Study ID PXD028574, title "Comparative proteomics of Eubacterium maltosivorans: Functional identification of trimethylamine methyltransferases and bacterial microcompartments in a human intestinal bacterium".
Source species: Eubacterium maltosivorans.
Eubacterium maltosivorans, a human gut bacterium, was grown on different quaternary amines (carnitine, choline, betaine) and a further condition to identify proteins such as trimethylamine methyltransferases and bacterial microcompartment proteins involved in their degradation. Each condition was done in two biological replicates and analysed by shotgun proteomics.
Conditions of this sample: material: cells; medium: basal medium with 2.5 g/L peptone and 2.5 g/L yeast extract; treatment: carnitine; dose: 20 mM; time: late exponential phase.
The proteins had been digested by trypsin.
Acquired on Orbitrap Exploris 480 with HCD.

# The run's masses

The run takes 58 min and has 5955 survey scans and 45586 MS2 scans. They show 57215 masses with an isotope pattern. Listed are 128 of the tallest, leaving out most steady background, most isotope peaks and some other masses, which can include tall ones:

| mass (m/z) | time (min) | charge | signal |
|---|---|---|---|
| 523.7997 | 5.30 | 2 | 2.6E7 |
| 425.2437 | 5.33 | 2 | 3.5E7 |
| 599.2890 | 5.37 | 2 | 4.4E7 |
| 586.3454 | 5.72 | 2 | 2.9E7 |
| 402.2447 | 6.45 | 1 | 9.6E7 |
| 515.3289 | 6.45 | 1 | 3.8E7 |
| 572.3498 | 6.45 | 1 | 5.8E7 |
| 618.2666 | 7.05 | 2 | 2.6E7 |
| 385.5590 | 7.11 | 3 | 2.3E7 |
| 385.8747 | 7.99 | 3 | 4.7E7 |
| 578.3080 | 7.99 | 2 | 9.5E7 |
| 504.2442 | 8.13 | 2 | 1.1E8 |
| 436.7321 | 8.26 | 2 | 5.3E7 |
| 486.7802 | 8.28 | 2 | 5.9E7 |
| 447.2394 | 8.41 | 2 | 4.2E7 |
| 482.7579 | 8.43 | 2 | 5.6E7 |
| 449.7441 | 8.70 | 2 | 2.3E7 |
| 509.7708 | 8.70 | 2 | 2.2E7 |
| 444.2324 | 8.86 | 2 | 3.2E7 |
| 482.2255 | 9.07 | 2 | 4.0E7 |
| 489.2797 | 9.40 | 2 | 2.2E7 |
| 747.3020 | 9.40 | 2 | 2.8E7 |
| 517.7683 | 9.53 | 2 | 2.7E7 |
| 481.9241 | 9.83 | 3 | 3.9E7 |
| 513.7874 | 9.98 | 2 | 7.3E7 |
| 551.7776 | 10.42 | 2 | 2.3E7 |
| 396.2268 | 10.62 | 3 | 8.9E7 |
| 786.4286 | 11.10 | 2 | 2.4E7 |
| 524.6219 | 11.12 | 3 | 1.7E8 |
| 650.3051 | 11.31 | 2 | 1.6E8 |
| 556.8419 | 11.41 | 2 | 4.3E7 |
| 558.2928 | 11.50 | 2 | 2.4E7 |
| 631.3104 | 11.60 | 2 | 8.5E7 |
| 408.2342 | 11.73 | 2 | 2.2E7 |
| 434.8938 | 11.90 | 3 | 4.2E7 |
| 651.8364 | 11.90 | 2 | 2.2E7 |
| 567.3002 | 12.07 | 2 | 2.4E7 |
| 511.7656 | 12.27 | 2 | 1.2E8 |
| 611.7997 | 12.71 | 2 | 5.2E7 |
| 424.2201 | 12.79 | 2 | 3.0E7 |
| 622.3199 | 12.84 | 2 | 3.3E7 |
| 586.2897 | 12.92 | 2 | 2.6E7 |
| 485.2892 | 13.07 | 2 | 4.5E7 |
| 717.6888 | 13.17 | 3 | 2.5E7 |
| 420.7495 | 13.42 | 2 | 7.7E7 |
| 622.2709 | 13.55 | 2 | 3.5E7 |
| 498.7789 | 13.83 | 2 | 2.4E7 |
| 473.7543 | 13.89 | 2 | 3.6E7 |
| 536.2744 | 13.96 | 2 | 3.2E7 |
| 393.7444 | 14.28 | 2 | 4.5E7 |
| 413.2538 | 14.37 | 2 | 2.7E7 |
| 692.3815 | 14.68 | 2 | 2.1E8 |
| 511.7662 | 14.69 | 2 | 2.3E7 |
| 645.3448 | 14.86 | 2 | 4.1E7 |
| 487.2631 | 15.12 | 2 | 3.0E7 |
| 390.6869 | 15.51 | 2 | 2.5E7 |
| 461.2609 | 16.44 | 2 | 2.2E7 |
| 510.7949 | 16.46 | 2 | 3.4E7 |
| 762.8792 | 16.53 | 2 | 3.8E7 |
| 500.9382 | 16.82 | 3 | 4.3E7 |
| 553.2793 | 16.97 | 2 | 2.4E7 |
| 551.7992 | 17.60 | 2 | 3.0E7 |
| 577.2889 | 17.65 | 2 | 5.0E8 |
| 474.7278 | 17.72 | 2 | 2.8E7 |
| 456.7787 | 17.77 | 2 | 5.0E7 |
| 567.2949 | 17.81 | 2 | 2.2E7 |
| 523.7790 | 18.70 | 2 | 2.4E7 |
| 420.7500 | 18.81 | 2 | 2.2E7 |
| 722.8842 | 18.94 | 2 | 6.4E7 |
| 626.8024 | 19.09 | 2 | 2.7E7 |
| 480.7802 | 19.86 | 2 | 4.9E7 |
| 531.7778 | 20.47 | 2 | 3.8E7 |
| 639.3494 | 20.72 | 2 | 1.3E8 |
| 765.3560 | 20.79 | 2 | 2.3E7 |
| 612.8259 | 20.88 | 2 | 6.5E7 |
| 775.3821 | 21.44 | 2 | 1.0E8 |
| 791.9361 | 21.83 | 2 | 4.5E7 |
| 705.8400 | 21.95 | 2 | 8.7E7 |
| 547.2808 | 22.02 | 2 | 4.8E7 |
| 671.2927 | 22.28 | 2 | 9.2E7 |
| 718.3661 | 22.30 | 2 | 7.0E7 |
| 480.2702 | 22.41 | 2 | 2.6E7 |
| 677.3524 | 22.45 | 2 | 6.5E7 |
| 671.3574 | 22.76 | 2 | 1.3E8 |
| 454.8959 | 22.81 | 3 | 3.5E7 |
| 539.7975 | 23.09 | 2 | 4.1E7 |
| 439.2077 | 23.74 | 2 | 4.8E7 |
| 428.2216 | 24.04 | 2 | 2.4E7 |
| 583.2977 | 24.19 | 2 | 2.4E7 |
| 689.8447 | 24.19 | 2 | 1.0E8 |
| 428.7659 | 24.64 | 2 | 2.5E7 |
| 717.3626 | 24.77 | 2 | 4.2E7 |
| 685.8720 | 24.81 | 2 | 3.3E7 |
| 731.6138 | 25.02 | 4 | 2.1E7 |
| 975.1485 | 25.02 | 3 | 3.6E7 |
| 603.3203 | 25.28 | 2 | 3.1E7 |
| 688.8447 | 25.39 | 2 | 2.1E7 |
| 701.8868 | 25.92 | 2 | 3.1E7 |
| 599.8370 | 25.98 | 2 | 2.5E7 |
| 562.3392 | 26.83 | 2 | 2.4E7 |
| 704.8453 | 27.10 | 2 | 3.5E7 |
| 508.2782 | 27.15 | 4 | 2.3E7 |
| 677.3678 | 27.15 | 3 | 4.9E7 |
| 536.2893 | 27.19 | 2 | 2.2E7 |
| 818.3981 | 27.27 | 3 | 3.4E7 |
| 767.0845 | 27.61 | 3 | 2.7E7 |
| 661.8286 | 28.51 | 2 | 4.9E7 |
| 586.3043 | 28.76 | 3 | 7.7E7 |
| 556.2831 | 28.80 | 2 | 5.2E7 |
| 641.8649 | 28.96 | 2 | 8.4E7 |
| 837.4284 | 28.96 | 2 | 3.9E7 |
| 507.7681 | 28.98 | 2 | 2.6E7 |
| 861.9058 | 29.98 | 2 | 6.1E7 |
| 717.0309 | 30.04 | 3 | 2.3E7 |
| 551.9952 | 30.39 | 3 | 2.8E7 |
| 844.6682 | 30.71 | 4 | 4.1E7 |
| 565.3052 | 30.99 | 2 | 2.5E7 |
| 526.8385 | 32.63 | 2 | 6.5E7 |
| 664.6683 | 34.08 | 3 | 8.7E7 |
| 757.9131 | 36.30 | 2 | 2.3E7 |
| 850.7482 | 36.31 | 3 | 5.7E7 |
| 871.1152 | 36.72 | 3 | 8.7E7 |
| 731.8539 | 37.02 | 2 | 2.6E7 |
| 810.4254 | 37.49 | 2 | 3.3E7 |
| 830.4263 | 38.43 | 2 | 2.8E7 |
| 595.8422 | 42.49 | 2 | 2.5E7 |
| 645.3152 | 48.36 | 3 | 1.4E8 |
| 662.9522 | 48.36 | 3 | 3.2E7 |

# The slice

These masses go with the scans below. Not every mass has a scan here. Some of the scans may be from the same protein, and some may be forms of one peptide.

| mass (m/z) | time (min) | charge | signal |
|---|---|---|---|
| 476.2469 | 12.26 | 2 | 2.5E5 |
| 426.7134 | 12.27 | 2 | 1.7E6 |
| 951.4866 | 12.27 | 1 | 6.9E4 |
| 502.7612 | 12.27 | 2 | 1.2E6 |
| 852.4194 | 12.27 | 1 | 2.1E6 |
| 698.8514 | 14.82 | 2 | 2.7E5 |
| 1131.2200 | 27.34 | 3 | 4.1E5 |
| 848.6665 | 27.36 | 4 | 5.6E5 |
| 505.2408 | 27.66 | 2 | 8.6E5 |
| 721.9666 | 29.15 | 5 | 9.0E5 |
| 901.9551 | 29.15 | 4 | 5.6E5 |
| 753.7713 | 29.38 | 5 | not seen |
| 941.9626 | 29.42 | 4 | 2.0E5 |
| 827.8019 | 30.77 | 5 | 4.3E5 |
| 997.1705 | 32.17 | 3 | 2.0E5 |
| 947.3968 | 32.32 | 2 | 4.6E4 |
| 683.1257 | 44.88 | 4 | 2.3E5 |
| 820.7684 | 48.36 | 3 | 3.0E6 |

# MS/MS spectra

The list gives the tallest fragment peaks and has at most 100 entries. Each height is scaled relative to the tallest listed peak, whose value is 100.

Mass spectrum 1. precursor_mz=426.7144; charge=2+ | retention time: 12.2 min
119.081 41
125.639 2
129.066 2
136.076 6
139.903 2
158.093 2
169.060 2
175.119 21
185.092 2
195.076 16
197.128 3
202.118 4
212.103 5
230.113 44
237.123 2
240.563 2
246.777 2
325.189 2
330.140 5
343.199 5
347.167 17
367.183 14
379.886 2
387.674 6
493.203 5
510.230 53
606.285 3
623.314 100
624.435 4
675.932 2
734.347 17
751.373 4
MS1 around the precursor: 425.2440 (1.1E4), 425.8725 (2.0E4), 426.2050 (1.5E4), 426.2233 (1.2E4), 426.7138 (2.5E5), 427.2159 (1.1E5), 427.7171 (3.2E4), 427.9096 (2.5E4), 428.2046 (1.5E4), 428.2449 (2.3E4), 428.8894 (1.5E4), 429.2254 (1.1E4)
Call: TQLYGDR
Confidence: 99%
Protein: Pyruvate:ferredoxin oxidoreductase (nifJ, A0A4P9C5U9)
Ion assignments: imm. Y 136.076; y1-NH3+ 158.093; y1+ 175.119; a2+ 202.118; b2-H2O+ 212.103; b2+ 230.113; b3-H2O+ 325.189; y3-NH3+ 330.140; b3+ 343.199; y3+ 347.167; y6-H2O++ 367.183; y4-NH3+ 493.203; y4+ 510.230; y5-NH3+ 606.285; y5+ 623.314; y6-NH3+ 734.347; y6+ 751.373

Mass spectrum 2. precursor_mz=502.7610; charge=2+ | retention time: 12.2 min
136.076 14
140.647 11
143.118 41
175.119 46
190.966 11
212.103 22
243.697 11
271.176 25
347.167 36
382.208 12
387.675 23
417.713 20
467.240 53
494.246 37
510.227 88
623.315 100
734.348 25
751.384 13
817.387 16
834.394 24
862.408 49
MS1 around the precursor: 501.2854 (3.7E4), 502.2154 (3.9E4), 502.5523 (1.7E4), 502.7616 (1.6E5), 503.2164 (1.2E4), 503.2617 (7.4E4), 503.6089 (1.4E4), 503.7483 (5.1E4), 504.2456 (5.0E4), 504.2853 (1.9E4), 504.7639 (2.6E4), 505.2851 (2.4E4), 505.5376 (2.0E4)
Relative to scan 1, this peptide measures about 152.09 Da heavier. The two peak together, so the shorter may have broken off the longer in the ion source. Recurring here: that scan's y1+, y3+, y4+, y5+ and y6+. Shifted by that mass: scan 1's b2+ to 382.208 (b4+ here).
Call: AVT(-h2o)QLYGDR
Confidence: 90%
Protein: Pyruvate:ferredoxin oxidoreductase (nifJ, A0A4P9C5U9)
Ion assignments: imm. Y 136.076; a2+ 143.118; y1+ 175.119; internal T(-h2o)Q 212.103; y3+ 347.167; b4+ 382.208; y7++ 417.713; y8++ 467.240; p-NH3++ 494.246; y4+ 510.227; y5+ 623.315; y6-NH3+ 734.348; y6+ 751.384; y7-NH3+ 817.387; y7+ 834.394

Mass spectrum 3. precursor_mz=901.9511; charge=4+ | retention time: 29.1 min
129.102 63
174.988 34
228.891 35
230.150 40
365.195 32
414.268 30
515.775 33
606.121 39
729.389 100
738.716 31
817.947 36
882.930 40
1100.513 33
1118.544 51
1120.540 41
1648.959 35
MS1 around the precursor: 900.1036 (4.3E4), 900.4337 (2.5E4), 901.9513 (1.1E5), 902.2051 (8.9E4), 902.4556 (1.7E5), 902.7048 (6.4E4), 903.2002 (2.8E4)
Call: TKALEMKPLETQENQVANWEYATTVPVKDDR
Confidence: 60%
Protein: Pyruvate:ferredoxin oxidoreductase (nifJ, A0A4P9C5U9), if the peptide is right
Ion assignments: b2+ 230.150; y6++ 365.195; b4+ 414.268; y9++ 515.775; y6+ 729.389; y15++ 882.930

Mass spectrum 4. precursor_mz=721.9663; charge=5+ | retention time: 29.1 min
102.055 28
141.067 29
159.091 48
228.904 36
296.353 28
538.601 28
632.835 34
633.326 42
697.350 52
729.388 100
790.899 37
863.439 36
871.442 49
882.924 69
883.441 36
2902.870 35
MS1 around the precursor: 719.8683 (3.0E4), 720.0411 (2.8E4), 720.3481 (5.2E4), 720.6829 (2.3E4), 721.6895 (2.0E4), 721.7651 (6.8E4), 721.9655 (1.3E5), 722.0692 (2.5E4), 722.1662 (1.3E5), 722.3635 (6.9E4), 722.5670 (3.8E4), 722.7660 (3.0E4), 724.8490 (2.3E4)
Call: TKALEMKPLETQENQVANWEYATTVPVKDDR via the M+1 peak
Confidence: 60%
Protein: Pyruvate:ferredoxin oxidoreductase (nifJ, A0A4P9C5U9), if the peptide is right
Ion assignments: imm. E 102.055; imm. W 159.091; y11++ 632.835; y12++ 697.350; y6+ 729.388; b15++ 871.442; y15++ 882.924

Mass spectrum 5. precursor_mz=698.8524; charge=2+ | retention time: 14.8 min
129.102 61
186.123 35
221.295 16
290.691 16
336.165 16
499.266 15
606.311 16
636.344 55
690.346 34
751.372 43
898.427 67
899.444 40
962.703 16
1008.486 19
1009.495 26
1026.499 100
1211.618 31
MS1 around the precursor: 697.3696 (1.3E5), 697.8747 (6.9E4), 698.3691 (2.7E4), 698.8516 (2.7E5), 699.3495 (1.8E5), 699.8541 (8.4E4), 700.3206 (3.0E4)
Call: ANGKQFDGLQYR
Confidence: 90%
Protein: Pyruvate:ferredoxin oxidoreductase (nifJ, A0A4P9C5U9)
Ion assignments: internal GK 186.123; b5+ 499.266; y10++ 606.311; y5+ 636.344; p-NH3++ 690.346; y6+ 751.372; y7+ 898.427; y8-H2O+ 1008.486; y8+ 1026.499; y10+ 1211.618

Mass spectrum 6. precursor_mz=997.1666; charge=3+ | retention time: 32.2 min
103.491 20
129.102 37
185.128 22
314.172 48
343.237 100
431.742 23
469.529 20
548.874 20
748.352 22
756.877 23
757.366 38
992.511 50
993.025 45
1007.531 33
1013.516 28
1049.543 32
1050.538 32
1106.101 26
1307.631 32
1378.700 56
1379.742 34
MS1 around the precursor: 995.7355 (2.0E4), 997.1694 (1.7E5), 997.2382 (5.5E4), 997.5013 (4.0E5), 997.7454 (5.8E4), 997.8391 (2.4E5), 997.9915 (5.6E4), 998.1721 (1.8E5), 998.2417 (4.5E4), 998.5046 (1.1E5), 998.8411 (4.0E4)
Call: ALEMKPLETQENQVANWEYATTVPVK
Confidence: 90%
Protein: Pyruvate:ferredoxin oxidoreductase (nifJ, A0A4P9C5U9)
Ion assignments: y1-H2O+ 129.102; b2+ 185.128; b3+ 314.172; y3+ 343.237; b13-NH3++ 748.352; b13++ 756.877; y9+ 1007.531; b9+ 1013.516; y12+ 1378.700

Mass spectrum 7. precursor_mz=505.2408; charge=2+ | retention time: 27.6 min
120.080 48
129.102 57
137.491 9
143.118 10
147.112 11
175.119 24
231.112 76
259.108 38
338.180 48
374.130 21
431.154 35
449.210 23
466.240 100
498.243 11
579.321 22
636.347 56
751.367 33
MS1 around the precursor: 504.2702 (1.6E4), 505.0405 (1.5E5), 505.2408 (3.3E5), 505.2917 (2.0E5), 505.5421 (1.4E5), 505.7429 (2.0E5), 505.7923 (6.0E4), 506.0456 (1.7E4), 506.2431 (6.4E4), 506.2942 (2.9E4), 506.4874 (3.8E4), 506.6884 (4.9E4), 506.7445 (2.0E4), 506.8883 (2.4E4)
Call: (pyro)-QFDGLQYR
Confidence: 99%
Protein: Pyruvate:ferredoxin oxidoreductase (nifJ, A0A4P9C5U9)
Ion assignments: imm. F 120.080; y1+ 175.119; a2+ 231.112; b2+ 259.108; y2+ 338.180; b3+ 374.130; b4+ 431.154; y3-NH3+ 449.210; y3+ 466.240; y4+ 579.321; y5+ 636.347; y6+ 751.367

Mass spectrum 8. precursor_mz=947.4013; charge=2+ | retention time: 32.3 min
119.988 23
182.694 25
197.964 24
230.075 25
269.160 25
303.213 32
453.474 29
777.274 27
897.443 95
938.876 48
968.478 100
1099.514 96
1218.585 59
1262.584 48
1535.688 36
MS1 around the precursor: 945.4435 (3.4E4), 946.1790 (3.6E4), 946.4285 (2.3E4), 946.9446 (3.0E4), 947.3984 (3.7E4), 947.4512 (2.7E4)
Call: DNEDGTYMAGSSAYEKR
Confidence: 90%
Protein: Pyruvate:ferredoxin oxidoreductase (nifJ, A0A4P9C5U9)
Ion assignments: b2+ 230.075; y2+ 303.213; b7-H2O+ 777.274; y8+ 897.443; p-NH3++ 938.876; y9+ 968.478; y10+ 1099.514; y11+ 1262.584; y14+ 1535.688

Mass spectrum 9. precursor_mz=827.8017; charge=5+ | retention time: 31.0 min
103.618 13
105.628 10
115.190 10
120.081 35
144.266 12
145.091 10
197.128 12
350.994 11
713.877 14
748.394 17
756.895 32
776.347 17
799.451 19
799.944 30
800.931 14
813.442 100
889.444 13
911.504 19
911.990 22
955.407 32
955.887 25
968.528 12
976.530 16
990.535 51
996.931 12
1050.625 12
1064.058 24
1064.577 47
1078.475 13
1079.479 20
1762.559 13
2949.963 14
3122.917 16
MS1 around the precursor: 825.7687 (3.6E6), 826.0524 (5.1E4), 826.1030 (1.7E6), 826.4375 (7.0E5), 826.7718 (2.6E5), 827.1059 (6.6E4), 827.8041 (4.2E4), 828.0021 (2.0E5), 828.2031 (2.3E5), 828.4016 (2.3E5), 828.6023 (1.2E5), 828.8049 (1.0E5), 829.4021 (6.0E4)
Call: EILRPVNRFEGNSIPVSAFVDNEDGTYM(ox)AGSSAYEKR
Confidence: 60%
Protein: Pyruvate:ferredoxin oxidoreductase (nifJ, A0A4P9C5U9), if the peptide is right
Ion assignments: imm. F 120.081; internal PV 197.128; b13-NH3++ 748.394; b13++ 756.895; y14++ 776.347; b14++ 813.442; b16++ 911.504; y17++ 955.407; b18++ 990.535; b19++ 1064.058; y19++ 1078.475

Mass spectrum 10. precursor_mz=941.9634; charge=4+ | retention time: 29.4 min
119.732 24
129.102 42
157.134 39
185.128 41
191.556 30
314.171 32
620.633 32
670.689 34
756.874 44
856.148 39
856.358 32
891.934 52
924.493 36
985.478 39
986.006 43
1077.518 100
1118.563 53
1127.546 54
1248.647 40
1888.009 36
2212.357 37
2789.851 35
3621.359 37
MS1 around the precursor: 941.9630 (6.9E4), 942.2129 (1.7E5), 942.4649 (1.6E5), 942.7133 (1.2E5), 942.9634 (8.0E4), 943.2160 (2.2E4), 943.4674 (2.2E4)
Relative to scan 6, this peptide measures about 775.35 Da heavier. Shared peaks include scan 6's b2+, b3+ and b13++. Moved by the same mass: that scan's y3+ to 1118.563 (y9+ here).
Call: ALEMKPLETQENQVANWEYATTVPVKDDRM(ox)NK
Confidence: 60%
Protein: Pyruvate:ferredoxin oxidoreductase (nifJ, A0A4P9C5U9), if the peptide is right
Ion assignments: y1-H2O+ 129.102; a2+ 157.134; b2+ 185.128; b3+ 314.171; b13++ 756.874; y15++ 891.934; y18++ 1077.518; y9+ 1118.563

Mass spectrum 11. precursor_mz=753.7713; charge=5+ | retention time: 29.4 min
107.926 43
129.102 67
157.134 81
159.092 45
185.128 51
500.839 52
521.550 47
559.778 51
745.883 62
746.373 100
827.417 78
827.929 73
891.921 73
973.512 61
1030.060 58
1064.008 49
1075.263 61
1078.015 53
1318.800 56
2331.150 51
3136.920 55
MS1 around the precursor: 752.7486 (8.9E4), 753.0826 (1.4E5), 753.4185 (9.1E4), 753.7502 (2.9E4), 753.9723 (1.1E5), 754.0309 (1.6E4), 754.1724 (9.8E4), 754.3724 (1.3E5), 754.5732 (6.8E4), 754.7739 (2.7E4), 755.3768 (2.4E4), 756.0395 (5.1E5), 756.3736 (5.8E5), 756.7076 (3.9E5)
Call: ALEMKPLETQENQVANWEYATTVPVKDDRM(ox)NK
Confidence: 60%
Protein: Pyruvate:ferredoxin oxidoreductase (nifJ, A0A4P9C5U9), if the peptide is right
Ion assignments: y1-H2O+ 129.102; a2+ 157.134; imm. W 159.092; b2+ 185.128; y9++ 559.778; y13++ 745.883; y14++ 827.417; y15++ 891.921

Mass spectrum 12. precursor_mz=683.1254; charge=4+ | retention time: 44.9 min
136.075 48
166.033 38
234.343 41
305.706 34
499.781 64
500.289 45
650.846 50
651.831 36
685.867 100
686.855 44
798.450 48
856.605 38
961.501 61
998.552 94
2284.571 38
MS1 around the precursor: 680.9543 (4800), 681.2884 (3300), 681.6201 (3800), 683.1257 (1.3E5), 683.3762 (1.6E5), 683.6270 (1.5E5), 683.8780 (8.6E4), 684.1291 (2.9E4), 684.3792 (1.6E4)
Call: IRETIANYLTAIAETAPEAVKAAANK
Confidence: 60%
Protein: Pyruvate:ferredoxin oxidoreductase (nifJ, A0A4P9C5U9), if the peptide is right
Ion assignments: imm. Y 136.075; y10++ 499.781; b4+ 500.289; y14++ 685.867; b7+ 798.450; b8+ 961.501; y10+ 998.552

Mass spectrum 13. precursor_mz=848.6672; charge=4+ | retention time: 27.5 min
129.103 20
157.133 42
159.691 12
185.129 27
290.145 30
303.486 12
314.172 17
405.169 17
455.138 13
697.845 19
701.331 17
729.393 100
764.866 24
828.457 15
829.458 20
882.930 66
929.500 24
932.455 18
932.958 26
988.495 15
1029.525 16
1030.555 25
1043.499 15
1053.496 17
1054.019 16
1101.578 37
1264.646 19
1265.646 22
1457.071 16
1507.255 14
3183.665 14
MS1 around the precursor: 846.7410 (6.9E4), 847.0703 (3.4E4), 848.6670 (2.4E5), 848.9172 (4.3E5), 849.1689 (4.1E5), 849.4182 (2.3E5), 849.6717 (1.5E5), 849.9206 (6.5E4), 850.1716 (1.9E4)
Call: ALEM(ox)KPLETQENQVANWEYATTVPVKDDR
Confidence: 98%
Protein: Pyruvate:ferredoxin oxidoreductase (nifJ, A0A4P9C5U9)
Ion assignments: a2+ 157.133; b2+ 185.129; y2+ 290.145; b3+ 314.172; y3+ 405.169; y6+ 729.393; b13++ 764.866; y7+ 828.457; y15++ 882.930; y8+ 929.500; y16++ 932.455; y16++ isotope 932.958; b9+ 1029.525; y9+ 1030.555; y18++ 1053.496; y10+ 1101.578; y11+ 1264.646; y11+ isotope 1265.646

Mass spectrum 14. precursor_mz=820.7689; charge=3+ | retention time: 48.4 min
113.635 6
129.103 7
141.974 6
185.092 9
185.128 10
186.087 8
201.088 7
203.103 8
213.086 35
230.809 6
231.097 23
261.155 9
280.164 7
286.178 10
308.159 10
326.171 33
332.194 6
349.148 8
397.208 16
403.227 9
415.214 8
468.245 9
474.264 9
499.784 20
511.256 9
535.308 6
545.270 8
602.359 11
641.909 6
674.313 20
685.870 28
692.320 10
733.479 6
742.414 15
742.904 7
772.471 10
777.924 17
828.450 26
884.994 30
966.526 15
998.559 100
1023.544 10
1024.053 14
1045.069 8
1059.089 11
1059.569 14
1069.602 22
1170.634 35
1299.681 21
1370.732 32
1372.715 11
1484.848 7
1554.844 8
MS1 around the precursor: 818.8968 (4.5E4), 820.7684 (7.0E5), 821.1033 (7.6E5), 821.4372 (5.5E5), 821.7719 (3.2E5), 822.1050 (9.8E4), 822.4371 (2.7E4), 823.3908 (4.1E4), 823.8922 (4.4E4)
Call: ETIANYLTAIAETAPEAVKAAANK
Confidence: 99%
Protein: Pyruvate:ferredoxin oxidoreductase (nifJ, A0A4P9C5U9)
Ion assignments: y1-H2O+ 129.103; internal IA 185.128; internal AN 186.087; internal AE 201.088; a2+ 203.103; b2-H2O+ 213.086; b2+ 231.097; y2+ 261.155; internal TIA 286.178; b3-H2O+ 326.171; y3+ 332.194; internal ANY 349.148; b4-H2O+ 397.208; y4+ 403.227; b4+ 415.214; y5+ 474.264; y10++ 499.784; b5-H2O+ 511.256; y11++ 535.308; y6+ 602.359; b6-H2O+ 674.313; y14++ 685.870; b6+ 692.320; y15++ 742.414; y8+ 772.471; y16++ 777.924; y17++ 828.450; y18++ 884.994; y19++ 966.526; y10+ 998.559; y20++ 1023.544; y20++ isotope 1024.053; y11+ 1069.602; y12+ 1170.634; y13+ 1299.681; y14+ 1370.732; y16+ 1554.844

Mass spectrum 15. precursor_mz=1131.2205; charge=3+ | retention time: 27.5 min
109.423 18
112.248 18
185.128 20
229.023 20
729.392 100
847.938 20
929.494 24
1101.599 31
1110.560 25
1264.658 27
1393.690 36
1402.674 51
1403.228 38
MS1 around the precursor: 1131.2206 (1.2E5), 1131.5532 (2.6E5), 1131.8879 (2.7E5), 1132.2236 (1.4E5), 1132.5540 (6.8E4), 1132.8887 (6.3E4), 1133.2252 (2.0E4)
The same neutral mass as scan 13, in a different charge state and at about the same time. The peaks in common include scan 13's b2+, y6+, y8+, y10+ and y11+.
Call: ALEM(ox)KPLETQENQVANWEYATTVPVKDDR
Confidence: 60%
Protein: Pyruvate:ferredoxin oxidoreductase (nifJ, A0A4P9C5U9), if the peptide is right
Ion assignments: b2+ 185.128; y6+ 729.392; y8+ 929.494; y10+ 1101.599; y11+ 1264.658; y12+ 1393.690

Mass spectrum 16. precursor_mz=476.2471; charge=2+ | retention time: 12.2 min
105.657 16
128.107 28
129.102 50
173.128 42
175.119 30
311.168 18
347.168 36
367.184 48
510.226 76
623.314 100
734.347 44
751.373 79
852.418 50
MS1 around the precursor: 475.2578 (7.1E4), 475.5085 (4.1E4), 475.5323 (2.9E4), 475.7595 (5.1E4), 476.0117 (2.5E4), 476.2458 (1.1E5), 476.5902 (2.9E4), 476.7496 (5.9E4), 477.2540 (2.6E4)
Compared with scan 1, this peptide measures about 99.07 Da heavier. The two peak together, so the shorter may have broken off the longer in the ion source. Recurring here: scan 1's y1+, y3+, y4+, y5+ and y6+.
Call: VTQLYGDR
Confidence: 99%
Protein: Pyruvate:ferredoxin oxidoreductase (nifJ, A0A4P9C5U9)
Ion assignments: a2+ 173.128; y1+ 175.119; b3-H2O+ 311.168; y3+ 347.168; y6-H2O++ 367.184; y4+ 510.226; y5+ 623.314; y6-NH3+ 734.347; y6+ 751.373; y7+ 852.418

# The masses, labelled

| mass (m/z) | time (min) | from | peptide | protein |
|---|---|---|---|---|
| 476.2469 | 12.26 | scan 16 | VTQLYGDR | nifJ |
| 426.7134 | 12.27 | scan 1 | TQLYGDR | nifJ |
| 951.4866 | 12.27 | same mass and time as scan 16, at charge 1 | VTQLYGDR | nifJ |
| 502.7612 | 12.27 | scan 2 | AVT(-h2o)QLYGDR | nifJ |
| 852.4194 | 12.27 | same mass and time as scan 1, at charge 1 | TQLYGDR | nifJ |
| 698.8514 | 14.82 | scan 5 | ANGKQFDGLQYR | nifJ |
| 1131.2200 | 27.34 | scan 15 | ALEM(ox)KPLETQENQVANWEYATTVPVKDDR (uncertain) | nifJ, if the peptide is right |
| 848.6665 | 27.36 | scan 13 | ALEM(ox)KPLETQENQVANWEYATTVPVKDDR | nifJ |
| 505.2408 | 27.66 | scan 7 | (pyro)-QFDGLQYR | nifJ |
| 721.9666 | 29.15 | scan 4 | TKALEMKPLETQENQVANWEYATTVPVKDDR via the M+1 peak (uncertain) | nifJ, if the peptide is right |
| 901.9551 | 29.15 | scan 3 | TKALEMKPLETQENQVANWEYATTVPVKDDR (uncertain) | nifJ, if the peptide is right |
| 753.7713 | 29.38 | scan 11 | ALEMKPLETQENQVANWEYATTVPVKDDRM(ox)NK (uncertain) | nifJ, if the peptide is right |
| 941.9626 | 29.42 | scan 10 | ALEMKPLETQENQVANWEYATTVPVKDDRM(ox)NK (uncertain) | nifJ, if the peptide is right |
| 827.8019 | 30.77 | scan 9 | EILRPVNRFEGNSIPVSAFVDNEDGTYM(ox)AGSSAYEKR (uncertain) | nifJ, if the peptide is right |
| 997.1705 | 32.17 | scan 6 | ALEMKPLETQENQVANWEYATTVPVK | nifJ |
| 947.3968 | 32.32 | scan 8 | DNEDGTYMAGSSAYEKR | nifJ |
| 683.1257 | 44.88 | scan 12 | IRETIANYLTAIAETAPEAVKAAANK (uncertain) | nifJ, if the peptide is right |
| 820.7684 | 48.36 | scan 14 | ETIANYLTAIAETAPEAVKAAANK | nifJ |

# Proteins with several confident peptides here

- Scans 1, 2, 5, 6, 7, 8, 13, 14 and 16: 9 peptides of Pyruvate:ferredoxin oxidoreductase (nifJ, A0A4P9C5U9). These scans cover residues 661-677, 728-739, 763-791, 824-832 and 889-912 of its 1178 residues. Scans 3, 4, 9, 10, 11, 12 and 15 may belong here too.